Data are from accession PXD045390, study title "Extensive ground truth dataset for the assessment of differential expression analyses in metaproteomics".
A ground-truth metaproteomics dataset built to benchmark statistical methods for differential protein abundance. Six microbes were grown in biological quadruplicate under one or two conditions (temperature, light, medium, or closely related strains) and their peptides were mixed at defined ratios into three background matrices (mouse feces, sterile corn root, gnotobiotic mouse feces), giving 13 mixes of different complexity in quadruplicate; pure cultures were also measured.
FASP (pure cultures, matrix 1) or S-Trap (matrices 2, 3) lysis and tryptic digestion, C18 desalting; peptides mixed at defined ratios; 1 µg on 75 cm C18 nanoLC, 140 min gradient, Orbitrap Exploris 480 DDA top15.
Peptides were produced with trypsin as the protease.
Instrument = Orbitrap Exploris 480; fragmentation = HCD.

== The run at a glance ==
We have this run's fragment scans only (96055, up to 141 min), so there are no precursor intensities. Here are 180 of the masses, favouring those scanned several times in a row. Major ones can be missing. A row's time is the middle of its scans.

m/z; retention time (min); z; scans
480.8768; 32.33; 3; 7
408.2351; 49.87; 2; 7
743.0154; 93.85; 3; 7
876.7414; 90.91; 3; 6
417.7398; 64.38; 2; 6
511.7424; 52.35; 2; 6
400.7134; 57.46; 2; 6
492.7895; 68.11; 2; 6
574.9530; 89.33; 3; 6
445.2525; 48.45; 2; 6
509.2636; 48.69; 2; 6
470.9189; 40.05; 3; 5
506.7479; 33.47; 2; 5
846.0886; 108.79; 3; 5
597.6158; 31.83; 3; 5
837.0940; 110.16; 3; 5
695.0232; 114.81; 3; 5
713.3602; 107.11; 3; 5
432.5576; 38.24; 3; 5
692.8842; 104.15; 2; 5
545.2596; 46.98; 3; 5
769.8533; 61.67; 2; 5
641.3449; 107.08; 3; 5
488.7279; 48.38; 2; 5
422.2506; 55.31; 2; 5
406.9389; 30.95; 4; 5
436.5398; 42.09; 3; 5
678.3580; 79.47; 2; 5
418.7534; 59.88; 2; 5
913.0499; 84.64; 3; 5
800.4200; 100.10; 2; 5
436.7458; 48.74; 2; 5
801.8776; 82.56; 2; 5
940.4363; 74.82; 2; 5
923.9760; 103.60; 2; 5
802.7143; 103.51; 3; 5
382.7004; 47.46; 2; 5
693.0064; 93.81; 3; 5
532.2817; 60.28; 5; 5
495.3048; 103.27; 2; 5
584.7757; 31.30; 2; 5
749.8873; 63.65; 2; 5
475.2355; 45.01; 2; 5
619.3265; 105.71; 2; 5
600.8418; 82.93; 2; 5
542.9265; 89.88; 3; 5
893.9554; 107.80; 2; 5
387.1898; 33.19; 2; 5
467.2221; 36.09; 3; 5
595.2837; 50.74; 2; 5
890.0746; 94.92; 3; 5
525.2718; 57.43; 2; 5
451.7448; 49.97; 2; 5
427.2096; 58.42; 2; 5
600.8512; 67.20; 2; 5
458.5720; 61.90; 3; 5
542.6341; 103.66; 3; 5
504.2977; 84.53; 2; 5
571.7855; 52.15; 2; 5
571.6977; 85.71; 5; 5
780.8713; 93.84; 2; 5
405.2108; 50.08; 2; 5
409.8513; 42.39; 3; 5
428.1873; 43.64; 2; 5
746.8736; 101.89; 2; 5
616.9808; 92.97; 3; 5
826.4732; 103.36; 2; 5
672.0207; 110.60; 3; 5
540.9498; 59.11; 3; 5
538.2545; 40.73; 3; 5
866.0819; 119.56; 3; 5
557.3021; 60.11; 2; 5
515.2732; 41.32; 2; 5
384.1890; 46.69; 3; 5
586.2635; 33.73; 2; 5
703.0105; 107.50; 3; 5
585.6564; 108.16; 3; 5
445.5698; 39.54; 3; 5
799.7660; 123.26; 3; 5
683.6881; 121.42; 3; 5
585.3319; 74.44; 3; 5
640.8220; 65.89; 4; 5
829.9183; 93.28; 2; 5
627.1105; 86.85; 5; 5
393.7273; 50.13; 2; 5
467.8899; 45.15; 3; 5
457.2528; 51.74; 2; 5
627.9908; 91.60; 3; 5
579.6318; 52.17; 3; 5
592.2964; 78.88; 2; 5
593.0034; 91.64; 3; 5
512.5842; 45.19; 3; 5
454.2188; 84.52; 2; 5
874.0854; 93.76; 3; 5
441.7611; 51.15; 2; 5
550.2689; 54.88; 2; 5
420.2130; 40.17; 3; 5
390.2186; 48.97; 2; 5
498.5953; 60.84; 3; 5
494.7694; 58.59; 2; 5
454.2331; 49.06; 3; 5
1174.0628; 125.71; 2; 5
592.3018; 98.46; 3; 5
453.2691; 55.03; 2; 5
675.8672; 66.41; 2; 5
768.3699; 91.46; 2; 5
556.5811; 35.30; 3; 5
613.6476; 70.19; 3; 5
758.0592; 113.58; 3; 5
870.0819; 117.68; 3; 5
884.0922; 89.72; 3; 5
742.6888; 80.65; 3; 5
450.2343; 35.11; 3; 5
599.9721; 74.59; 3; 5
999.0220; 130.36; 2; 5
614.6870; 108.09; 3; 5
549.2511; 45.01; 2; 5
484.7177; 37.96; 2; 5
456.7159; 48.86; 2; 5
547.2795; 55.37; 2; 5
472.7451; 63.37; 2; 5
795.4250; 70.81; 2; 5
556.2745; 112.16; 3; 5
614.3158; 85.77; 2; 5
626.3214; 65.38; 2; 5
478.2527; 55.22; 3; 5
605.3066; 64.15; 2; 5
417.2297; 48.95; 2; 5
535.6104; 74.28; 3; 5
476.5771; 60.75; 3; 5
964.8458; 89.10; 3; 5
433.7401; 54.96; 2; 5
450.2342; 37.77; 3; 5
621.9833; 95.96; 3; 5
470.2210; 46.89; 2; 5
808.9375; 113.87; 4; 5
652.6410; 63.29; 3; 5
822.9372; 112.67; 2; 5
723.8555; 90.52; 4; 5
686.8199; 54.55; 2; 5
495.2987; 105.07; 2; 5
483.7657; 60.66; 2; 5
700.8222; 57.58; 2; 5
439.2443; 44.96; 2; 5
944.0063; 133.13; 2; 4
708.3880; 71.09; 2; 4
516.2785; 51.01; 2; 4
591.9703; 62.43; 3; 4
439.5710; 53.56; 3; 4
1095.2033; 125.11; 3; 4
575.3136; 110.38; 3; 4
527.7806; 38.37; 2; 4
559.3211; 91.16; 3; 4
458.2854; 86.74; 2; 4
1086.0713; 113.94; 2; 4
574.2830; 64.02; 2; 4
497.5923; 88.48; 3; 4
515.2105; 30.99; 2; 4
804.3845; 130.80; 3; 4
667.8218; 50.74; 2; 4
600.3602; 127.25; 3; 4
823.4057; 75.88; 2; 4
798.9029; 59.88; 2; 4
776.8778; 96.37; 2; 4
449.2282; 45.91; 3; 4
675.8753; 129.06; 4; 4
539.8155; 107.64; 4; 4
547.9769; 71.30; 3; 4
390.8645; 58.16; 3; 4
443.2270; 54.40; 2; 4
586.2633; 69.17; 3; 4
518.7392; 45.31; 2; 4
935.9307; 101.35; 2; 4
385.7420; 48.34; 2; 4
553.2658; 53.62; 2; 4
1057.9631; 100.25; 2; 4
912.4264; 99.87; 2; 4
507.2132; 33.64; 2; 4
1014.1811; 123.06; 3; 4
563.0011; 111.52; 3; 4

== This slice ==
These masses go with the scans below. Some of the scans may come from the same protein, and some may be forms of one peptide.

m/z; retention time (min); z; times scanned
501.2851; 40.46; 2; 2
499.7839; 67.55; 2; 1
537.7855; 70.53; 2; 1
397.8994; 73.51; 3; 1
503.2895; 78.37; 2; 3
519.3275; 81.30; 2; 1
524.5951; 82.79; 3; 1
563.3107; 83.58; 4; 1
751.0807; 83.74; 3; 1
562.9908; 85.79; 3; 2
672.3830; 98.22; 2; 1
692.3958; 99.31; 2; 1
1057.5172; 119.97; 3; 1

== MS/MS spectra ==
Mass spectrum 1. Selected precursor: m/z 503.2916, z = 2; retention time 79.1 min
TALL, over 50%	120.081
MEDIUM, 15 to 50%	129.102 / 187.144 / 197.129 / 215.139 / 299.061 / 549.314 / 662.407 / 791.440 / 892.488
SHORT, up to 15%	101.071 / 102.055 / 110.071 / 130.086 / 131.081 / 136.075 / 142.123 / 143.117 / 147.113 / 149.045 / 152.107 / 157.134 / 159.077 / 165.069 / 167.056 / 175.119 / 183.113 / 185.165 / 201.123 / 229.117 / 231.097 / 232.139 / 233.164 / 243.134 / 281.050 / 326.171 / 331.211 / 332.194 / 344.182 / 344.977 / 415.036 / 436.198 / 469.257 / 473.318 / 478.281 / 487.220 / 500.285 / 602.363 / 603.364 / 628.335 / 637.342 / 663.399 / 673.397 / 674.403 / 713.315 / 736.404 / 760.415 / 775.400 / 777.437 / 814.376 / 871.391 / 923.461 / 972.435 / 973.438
Potential peptides:
* LTEIAFVGR (confidence 99%)
Annotated peaks: 175.12 y1; 232.14 y2; 331.21 y3; 478.28 y4; 549.31 y5; 791.44 y7; 892.49 y8; 215.14 b2; 344.18 b3; 197.13 b2-18; 326.17 b3-18; 187.14 a2; 231.10 internal TE; 243.13 internal EI; 102.06 imm. E; 120.08 imm. F
Likely interfering peptide: LDGKDVFFLTGTDEHGQK [z=4] - 147.11 y1; 229.12 b2; 332.19 y3; 775.40 b7; 871.39 y8; 972.44 y9

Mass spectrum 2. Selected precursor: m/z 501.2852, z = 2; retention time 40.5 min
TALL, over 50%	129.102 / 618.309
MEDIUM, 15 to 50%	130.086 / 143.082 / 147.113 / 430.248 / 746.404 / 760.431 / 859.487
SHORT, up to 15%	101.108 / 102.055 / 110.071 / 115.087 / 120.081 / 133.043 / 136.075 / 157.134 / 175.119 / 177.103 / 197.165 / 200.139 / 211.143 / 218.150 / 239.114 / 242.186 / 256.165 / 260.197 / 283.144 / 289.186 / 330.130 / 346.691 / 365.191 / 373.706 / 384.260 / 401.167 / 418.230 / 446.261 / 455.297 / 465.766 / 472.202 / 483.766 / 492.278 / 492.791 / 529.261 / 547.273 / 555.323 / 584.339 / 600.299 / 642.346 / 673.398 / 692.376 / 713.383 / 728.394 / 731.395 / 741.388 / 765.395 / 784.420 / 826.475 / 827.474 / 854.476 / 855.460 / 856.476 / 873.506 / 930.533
Potential peptides:
* AAKLAEAEAK (confidence 95%)
Annotated peaks: 147.11 y1; 218.15 y2; 418.23 y4; 547.27 y5; 618.31 y6; 731.40 y7; 859.49 y8; 430.25 y8^2; 930.53 y9; 465.77 y9^2; 143.08 b2; 384.26 b4; 455.30 b5; 584.34 b6; 784.42 b8; 855.46 b9; 129.10 y1-18; 130.09 y1-17; 200.14 y2-18; 529.26 y5-18; 600.30 y6-18; 713.38 y7-18; 115.09 a2; 492.28 p-18^2; 242.19 internal KL; 330.13 internal EAE; 401.17 internal AEAE; 101.11 imm. K; 102.06 imm. E

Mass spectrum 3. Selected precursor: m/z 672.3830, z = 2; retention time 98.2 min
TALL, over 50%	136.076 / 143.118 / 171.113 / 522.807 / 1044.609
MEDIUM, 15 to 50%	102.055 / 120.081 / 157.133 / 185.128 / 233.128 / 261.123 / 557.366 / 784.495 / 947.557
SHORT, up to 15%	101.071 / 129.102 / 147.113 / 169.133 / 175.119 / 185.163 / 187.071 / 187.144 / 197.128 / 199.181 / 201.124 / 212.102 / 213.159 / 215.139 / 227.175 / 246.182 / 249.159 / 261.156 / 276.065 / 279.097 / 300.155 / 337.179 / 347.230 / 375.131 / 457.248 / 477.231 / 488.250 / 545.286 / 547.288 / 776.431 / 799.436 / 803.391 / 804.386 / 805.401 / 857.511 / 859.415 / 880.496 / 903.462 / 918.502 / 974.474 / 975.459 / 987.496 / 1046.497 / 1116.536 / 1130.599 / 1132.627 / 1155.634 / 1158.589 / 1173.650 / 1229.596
Potential peptides:
* GLEPYINPLTVK (confidence 99%)
Annotated peaks: 147.11 y1; 246.18 y2; 347.23 y3; 557.37 y5; 784.50 y7; 947.56 y8; 1044.61 y9; 522.81 y9^2; 1173.65 y10; 171.11 b2; 300.16 b3; 129.10 y1-18; 1155.63 y10-18; 143.12 a2; 187.14 internal LT-28; 197.13 internal LT-18; 201.12 internal TV; 212.10 internal NP; 215.14 internal LT; 233.13 internal PY-28; 261.12 internal PY; 488.25 internal PYIN; 102.06 imm. E; 136.08 imm. Y

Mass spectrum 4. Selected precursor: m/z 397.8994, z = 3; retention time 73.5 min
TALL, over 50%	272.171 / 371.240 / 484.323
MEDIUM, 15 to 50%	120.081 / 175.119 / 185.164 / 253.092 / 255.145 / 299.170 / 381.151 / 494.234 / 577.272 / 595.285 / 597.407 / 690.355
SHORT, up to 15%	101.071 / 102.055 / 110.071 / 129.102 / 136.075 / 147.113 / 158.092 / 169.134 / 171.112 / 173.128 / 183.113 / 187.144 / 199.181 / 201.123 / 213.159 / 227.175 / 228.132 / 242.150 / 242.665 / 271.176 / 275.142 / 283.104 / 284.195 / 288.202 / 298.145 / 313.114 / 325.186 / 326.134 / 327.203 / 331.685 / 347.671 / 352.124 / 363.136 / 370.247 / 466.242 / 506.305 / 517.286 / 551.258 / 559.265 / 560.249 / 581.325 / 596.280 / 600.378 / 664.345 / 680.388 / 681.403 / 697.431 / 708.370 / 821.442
Potential peptides:
* DHQLTIIVPR (confidence 99%)
Annotated peaks: 175.12 y1; 272.17 y2; 371.24 y3; 484.32 y4; 242.67 y4^2; 597.41 y5; 253.09 b2; 381.15 b3; 494.23 b4; 595.29 b5; 298.15 b5^2; 708.37 b6; 821.44 b7; 158.09 y1-17; 255.15 y2-17; 363.14 b3-18; 577.27 b5-18; 690.36 b6-18; 466.24 a4; 185.16 internal IV-28; 199.18 internal II-28; 213.16 internal IV; 227.18 internal II; 242.15 internal QL; 101.07 imm. Q; 110.07 imm. H

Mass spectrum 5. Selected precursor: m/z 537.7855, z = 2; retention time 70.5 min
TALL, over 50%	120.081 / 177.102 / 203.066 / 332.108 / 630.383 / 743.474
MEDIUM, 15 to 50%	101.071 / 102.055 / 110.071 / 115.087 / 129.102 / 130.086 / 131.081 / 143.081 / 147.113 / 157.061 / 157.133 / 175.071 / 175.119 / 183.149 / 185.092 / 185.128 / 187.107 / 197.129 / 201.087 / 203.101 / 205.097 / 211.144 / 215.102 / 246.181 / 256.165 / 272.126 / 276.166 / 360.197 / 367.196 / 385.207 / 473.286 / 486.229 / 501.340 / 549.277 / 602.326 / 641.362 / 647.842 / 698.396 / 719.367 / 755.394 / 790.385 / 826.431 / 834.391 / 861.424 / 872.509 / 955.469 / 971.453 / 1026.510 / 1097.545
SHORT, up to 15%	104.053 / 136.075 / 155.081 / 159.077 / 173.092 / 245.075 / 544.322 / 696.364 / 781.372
Potential peptides:
* SDEIEAALVK (confidence 99%)
Annotated peaks: 147.11 y1; 246.18 y2; 501.34 y5; 630.38 y6; 872.51 y8; 203.07 b2; 332.11 b3; 129.10 y1-18; 130.09 y1-17; 175.07 a2; 256.17 internal AAL; 272.13 internal EAA; 385.21 internal IEAA; 102.06 imm. E
Likely interfering peptide: GFQAIAAEATEYSKK [z=3] - 205.10 b2; 755.39 y6; 826.43 y7; 955.47 y8; 1026.51 y9; 1097.55 y10

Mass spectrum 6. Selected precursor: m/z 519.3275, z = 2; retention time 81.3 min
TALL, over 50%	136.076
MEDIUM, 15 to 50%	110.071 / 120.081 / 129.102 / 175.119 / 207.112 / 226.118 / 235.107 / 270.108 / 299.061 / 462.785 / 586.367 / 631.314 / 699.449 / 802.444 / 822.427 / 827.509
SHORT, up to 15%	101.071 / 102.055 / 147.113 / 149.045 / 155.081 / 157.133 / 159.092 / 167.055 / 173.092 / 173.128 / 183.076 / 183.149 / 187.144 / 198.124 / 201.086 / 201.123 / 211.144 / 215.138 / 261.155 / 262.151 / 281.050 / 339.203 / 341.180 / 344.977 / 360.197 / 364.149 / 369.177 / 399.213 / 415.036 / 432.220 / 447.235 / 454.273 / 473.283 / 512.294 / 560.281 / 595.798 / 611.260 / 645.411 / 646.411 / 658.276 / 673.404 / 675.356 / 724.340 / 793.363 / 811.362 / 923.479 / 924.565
Potential peptides:
* IPQILINAR (confidence 99%)
Annotated peaks: 175.12 y1; 360.20 y3; 473.28 y4; 586.37 y5; 699.45 y6; 827.51 y7; 924.57 y8; 462.79 y8^2; 211.14 b2; 339.20 b3; 454.27 y8-17^2; 183.15 a2; 101.07 imm. Q
Likely interfering peptide: GHMDGLLSIAQAGER [z=3] - 432.22 y4; 560.28 y5; 611.26 b6; 631.31 y6; 724.34 b7

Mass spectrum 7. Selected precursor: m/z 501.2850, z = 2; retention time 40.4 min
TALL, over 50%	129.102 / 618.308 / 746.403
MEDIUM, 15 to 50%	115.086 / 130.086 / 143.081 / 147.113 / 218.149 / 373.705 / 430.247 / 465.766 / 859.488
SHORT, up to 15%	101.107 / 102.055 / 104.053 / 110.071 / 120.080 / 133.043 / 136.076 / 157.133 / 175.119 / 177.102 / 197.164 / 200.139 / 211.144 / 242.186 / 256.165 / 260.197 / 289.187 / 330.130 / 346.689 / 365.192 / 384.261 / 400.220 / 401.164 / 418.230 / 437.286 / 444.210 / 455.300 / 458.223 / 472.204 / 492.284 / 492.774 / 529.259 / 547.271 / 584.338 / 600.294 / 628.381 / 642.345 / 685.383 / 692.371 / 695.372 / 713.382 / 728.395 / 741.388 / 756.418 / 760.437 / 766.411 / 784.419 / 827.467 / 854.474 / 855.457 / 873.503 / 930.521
Potential peptides:
* AALKAEAEAK (confidence 75%)
Annotated peaks: 147.11 y1; 218.15 y2; 418.23 y4; 547.27 y5; 618.31 y6; 746.40 y7; 373.71 y7^2; 859.49 y8; 430.25 y8^2; 930.52 y9; 465.77 y9^2; 143.08 b2; 256.17 b3; 384.26 b4; 455.30 b5; 584.34 b6; 784.42 b8; 855.46 b9; 129.10 y1-18; 130.09 y1-17; 200.14 y2-18; 400.22 y4-18; 529.26 y5-18; 600.29 y6-18; 728.40 y7-18; 365.19 y7-17^2; 437.29 b5-18; 766.41 b8-18; 115.09 a2; 827.47 a9; 492.28 p-18^2; 492.77 p-17^2; 242.19 internal LK; 330.13 internal EAE; 401.16 internal AEAE; 101.11 imm. K; 102.06 imm. E

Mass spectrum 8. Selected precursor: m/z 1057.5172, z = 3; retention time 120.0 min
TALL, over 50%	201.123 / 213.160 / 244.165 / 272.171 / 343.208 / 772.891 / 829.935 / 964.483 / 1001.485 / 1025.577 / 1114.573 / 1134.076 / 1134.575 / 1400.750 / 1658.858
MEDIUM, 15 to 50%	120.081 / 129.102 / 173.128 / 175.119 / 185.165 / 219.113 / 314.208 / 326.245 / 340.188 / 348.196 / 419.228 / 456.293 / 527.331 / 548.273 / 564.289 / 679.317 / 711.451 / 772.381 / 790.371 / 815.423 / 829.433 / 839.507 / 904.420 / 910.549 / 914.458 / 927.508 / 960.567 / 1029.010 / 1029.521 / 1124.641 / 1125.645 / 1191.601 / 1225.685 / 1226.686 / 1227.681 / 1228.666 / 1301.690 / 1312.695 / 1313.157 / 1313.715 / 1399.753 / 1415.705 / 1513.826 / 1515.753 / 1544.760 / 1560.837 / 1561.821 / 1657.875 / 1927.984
Potential peptides:
* SLFAEGGQNPLEPAMLGC[+57.0215]AILSGGHVQNFR (confidence 90%)
Annotated peaks: 175.12 y1; 564.29 y4; 914.46 y8; 1227.68 y11; 1515.75 y14; 1927.98 y18; 964.48 y18^2; 1029.01 y19^2; 1134.08 y21^2; 201.12 b2; 348.20 b3; 419.23 b4; 548.27 b5; 790.37 b8; 904.42 b9; 1001.49 b10; 1114.57 b11; 173.13 a2; 314.21 internal ILS; 340.19 internal PLE; 120.08 imm. F; 1029.52 y19^2 M+1; 1134.58 y21^2 M+1
Likely interfering peptide: LKAGLIQDSPNYQDIISSTVDAQALALAPR [z=3] - 272.17 y2; 343.21 y3; 456.29 y4; 527.33 y5; 711.45 y7; 839.51 y8; 910.55 y9; 1025.58 y10; 1124.64 y11; 1225.69 y12; 1399.75 y14

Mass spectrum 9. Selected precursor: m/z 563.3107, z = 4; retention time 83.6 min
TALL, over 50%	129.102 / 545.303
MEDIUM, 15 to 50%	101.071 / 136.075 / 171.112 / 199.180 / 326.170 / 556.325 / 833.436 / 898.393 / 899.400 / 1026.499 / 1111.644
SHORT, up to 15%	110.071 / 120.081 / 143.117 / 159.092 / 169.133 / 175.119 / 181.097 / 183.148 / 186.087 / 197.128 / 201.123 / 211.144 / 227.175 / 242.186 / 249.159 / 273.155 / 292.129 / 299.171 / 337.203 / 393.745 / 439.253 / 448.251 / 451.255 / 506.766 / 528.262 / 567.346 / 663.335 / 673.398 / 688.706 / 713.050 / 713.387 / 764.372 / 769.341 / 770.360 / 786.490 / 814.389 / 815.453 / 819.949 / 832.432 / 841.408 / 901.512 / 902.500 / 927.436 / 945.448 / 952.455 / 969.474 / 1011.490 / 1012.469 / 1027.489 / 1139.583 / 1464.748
Potential peptides:
* LGQEAIHQYVPLDLKPSVSR (confidence 99%)
Annotated peaks: 175.12 y1; 448.25 y4; 545.30 y5; 273.16 y5^2; 673.40 y6; 337.20 y6^2; 393.75 y7^2; 901.51 y8; 451.26 y8^2; 1111.64 y10; 556.33 y10^2; 819.95 y14^2; 713.05 y19^3; 171.11 b2; 299.17 b3; 1139.58 b10; 1464.75 b13; 143.12 a2; 169.13 internal VP-28; 183.15 internal PL-28; 186.09 internal GQ; 197.13 internal VP; 211.14 internal PL; 242.19 internal LK; 292.13 internal QY; 326.17 internal PLD; 439.25 internal PLDL; 567.35 internal PLDLK; 101.07 imm. Q; 110.07 imm. H; 136.08 imm. Y; 713.39 y19^3 M+1

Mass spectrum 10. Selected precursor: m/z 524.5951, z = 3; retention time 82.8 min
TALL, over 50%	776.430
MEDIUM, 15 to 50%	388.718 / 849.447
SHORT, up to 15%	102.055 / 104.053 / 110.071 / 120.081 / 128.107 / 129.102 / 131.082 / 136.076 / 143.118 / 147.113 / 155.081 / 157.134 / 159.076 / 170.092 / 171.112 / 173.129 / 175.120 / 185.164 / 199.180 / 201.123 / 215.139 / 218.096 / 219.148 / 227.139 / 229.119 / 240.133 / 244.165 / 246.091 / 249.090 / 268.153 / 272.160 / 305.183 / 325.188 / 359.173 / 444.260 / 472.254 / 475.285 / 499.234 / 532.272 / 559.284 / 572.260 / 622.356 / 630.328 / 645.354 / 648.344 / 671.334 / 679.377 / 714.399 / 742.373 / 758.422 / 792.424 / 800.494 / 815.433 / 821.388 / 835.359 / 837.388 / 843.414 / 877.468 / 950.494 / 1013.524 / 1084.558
Potential peptides:
* NMIEAGITAVHEMR (confidence 90%)
Annotated peaks: 175.12 y1; 572.26 y4; 671.33 y5; 742.37 y6; 843.41 y7; 1013.52 y9; 1084.56 y10; 246.09 b2; 359.17 b3; 218.10 a2; 102.06 imm. E; 104.05 imm. M; 110.07 imm. H
Likely interfering peptide: TGIPGFGLSAK [z=2] - 147.11 y1; 159.08 b2; 272.16 b3; 305.18 y3; 475.29 y5; 622.36 y6; 630.33 b7; 679.38 y7; 776.43 y8

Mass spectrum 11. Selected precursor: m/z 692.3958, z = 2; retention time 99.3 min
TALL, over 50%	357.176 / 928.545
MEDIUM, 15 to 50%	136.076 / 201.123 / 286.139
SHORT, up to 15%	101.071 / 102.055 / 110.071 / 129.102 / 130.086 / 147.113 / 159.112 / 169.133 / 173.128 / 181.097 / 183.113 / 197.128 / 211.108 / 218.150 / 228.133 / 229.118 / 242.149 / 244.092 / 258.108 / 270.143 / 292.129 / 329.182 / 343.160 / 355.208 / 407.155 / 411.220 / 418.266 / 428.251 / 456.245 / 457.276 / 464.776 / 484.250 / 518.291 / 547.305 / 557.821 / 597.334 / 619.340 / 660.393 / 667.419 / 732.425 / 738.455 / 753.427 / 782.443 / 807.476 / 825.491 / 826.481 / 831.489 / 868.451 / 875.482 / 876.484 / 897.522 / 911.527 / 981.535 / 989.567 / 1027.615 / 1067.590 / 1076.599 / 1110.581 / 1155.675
Potential peptides:
* DLGAVPVITSGNLK (confidence 50%)
* DLGAVPVLTSGNLK (confidence 50%)
The I/L forms fit the peaks equally well.
Annotated peaks, taking the likeliest candidate: 147.11 y1; 518.29 y5; 619.34 y6; 732.43 y7; 831.49 y8; 928.55 y9; 464.78 y9^2; 1027.62 y10; 1155.68 y12; 229.12 b2; 286.14 b3; 357.18 b4; 456.25 b5; 129.10 y1-18; 130.09 y1-17; 211.11 b2-18; 201.12 a2; 329.18 a4; 428.25 a5; 169.13 internal VP-28; 197.13 internal VP; 228.13 internal NL; 242.15 internal LGA
Likely interfering peptide: EVYQDAEQELDGVIEHAK [z=3] - 218.15 y2; 355.21 y3; 484.25 y4; 597.33 y5; 753.43 y7; 868.45 y8; 981.54 y9; 1110.58 y10

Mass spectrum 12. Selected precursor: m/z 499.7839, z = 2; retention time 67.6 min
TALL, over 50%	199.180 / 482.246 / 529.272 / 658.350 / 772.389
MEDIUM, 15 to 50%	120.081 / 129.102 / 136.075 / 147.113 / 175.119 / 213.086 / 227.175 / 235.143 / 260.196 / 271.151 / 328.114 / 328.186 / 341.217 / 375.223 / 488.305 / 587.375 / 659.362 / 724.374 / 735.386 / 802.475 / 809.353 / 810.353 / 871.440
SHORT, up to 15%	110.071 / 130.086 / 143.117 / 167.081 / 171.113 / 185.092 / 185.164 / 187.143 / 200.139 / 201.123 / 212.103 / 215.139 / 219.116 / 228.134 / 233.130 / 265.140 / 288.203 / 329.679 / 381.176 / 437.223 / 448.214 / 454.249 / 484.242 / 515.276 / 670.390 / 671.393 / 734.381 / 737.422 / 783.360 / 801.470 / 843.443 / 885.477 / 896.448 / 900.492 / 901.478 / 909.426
Potential peptides:
* LLGSVAPGER (confidence 50%)
Annotated peaks: 175.12 y1; 529.27 y5; 265.14 y5^2; 772.39 y8; 885.48 y9; 227.18 b2; 199.18 a2
Likely interfering peptide: RNPNPDDVVIDIK [z=3] - 147.11 y1; 260.20 y2; 271.15 b2; 375.22 y3; 482.25 b4; 488.31 y4; 587.38 y5; 801.47 y7; 809.35 b7

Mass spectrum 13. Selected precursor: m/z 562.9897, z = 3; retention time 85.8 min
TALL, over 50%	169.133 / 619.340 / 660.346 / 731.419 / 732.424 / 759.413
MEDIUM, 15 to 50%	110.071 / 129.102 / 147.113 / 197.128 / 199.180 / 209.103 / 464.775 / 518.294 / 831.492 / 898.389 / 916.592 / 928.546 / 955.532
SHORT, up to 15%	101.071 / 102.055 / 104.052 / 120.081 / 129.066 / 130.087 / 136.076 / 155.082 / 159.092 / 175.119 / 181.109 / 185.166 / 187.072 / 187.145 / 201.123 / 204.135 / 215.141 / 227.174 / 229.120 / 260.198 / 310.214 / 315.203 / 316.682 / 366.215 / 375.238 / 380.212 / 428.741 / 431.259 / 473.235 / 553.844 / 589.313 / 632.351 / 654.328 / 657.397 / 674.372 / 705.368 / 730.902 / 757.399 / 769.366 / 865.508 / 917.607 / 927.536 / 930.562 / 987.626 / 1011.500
Potential peptides:
* FRDLGAVPVITSGNLK (confidence 50%)
* FRDLGAVPVLTSGNLK (confidence 50%)
The I/L forms fit the peaks equally well.
Annotated peaks, taking the likeliest candidate: 147.11 y1; 260.20 y2; 431.26 y4; 518.29 y5; 619.34 y6; 732.42 y7; 831.49 y8; 928.55 y9; 464.78 y9^2; 589.31 b5; 660.35 b6; 759.41 b7; 380.21 b7^2; 428.74 b8^2; 955.53 b9; 129.10 y1-18; 130.09 y1-17; 632.35 a6; 731.42 a7; 927.54 a9; 101.07 internal GA-28; 129.07 internal GA; 169.13 internal VP-28; 187.15 internal IT-28; 197.13 internal VP; 201.12 internal DL-28; 215.14 internal IT; 229.12 internal DL; 310.21 internal PVI; 120.08 imm. F

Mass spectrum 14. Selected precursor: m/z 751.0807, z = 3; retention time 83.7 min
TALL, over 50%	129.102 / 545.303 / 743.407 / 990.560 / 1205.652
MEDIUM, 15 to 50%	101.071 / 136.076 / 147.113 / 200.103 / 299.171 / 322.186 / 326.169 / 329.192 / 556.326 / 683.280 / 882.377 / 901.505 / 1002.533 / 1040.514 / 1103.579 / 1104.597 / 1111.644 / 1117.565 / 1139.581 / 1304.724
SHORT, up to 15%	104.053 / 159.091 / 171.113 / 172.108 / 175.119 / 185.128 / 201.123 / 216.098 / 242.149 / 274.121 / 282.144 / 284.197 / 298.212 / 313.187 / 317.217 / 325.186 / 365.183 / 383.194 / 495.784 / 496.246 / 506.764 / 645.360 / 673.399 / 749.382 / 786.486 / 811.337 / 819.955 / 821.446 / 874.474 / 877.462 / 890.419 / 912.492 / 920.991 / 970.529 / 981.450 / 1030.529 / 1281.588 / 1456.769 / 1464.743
Potential peptides:
* LGQEAIHQYVPLDLKPSVSR selected as M+1 (confidence 99%)
Annotated peaks: 175.12 y1; 545.30 y5; 673.40 y6; 786.49 y7; 901.51 y8; 1111.64 y10; 556.33 y10^2; 819.96 y14^2; 171.11 b2; 299.17 b3; 1040.51 b9; 1139.58 b10; 1464.74 b13; 172.11 y3-18^2; 282.14 b3-17; 313.19 internal KPS; 322.19 internal AIH; 326.17 internal PLD; 101.07 imm. Q; 136.08 imm. Y

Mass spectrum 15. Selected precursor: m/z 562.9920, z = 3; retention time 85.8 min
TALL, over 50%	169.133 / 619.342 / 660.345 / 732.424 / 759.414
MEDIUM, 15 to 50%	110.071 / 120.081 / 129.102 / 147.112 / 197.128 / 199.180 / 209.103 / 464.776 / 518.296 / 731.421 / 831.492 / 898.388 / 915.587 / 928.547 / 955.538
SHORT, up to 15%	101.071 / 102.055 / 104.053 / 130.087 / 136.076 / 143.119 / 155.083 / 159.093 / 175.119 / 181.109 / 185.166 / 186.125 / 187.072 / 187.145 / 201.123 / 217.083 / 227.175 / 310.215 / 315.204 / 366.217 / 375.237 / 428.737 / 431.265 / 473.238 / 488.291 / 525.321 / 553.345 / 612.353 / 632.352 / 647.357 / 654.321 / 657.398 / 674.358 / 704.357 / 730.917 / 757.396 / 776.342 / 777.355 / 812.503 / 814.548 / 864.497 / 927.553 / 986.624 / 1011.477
Potential peptides:
* FRDLGAVPVITSGNLK (confidence 50%)
* FRDLGAVPVLTSGNLK (confidence 50%)
The I/L forms fit the peaks equally well.
Annotated peaks, taking the likeliest candidate: 147.11 y1; 431.27 y4; 518.30 y5; 619.34 y6; 732.42 y7; 831.49 y8; 928.55 y9; 464.78 y9^2; 660.35 b6; 759.41 b7; 428.74 b8^2; 955.54 b9; 129.10 y1-18; 130.09 y1-17; 632.35 a6; 731.42 a7; 169.13 internal VP-28; 197.13 internal VP; 120.08 imm. F

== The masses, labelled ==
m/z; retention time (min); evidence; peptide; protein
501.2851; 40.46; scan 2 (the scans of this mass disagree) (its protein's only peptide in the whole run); AAKLAEAEAK; Uncharacterized protein (A0A2K3D457) (rests on one peptide)
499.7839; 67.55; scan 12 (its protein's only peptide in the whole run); LLGSVAPGER (uncertain); Peroxin/Ferlin domain-containing protein (A0A2K3CQS6), if the peptide is right (rests on one peptide)
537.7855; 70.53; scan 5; SDEIEAALVK; 3-deoxy-D-manno-octulosonic acid transferase (Q1MKV5)
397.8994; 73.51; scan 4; DHQLTIIVPR; 3-deoxy-D-manno-octulosonic acid transferase (Q1MKV5)
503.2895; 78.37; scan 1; LTEIAFVGR; 3-deoxy-D-manno-octulosonic acid transferase (Q1MKV5)
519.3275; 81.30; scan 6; IPQILINAR; 3-deoxy-D-manno-octulosonic acid transferase (Q1MKV5)
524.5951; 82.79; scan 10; NMIEAGITAVHEMR; 3-deoxy-D-manno-octulosonic acid transferase (Q1MKV5)
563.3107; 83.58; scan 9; LGQEAIHQYVPLDLKPSVSR; 3-deoxy-D-manno-octulosonic acid transferase (Q1MKV5)
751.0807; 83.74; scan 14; LGQEAIHQYVPLDLKPSVSR selected as M+1; 3-deoxy-D-manno-octulosonic acid transferase (Q1MKV5)
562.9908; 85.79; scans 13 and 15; FRDLGAVPVITSGNLK (I or L uncertain); 3-deoxy-D-manno-octulosonic acid transferase (Q1MKV5)
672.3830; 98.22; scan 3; GLEPYINPLTVK; 3-deoxy-D-manno-octulosonic acid transferase (Q1MKV5)
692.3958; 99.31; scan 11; DLGAVPVITSGNLK (I or L uncertain); 3-deoxy-D-manno-octulosonic acid transferase (Q1MKV5)
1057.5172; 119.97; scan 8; SLFAEGGQNPLEPAMLGC[+57.0215]AILSGGHVQNFR; 3-deoxy-D-manno-octulosonic acid transferase (Q1MKV5)

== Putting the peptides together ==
- Scans 1, 3, 4, 5, 6, 8, 9, 10, 11, 13, 14 and 15: 10 peptides of 3-deoxy-D-manno-octulosonic acid transferase (RL0902, Q1MKV5, Rhizobium johnstonii). These scans cover residues 103-122, 152-160, 197-212, 262-271, 276-285, 320-358, 395-408 and 417-428 of its 439 residues.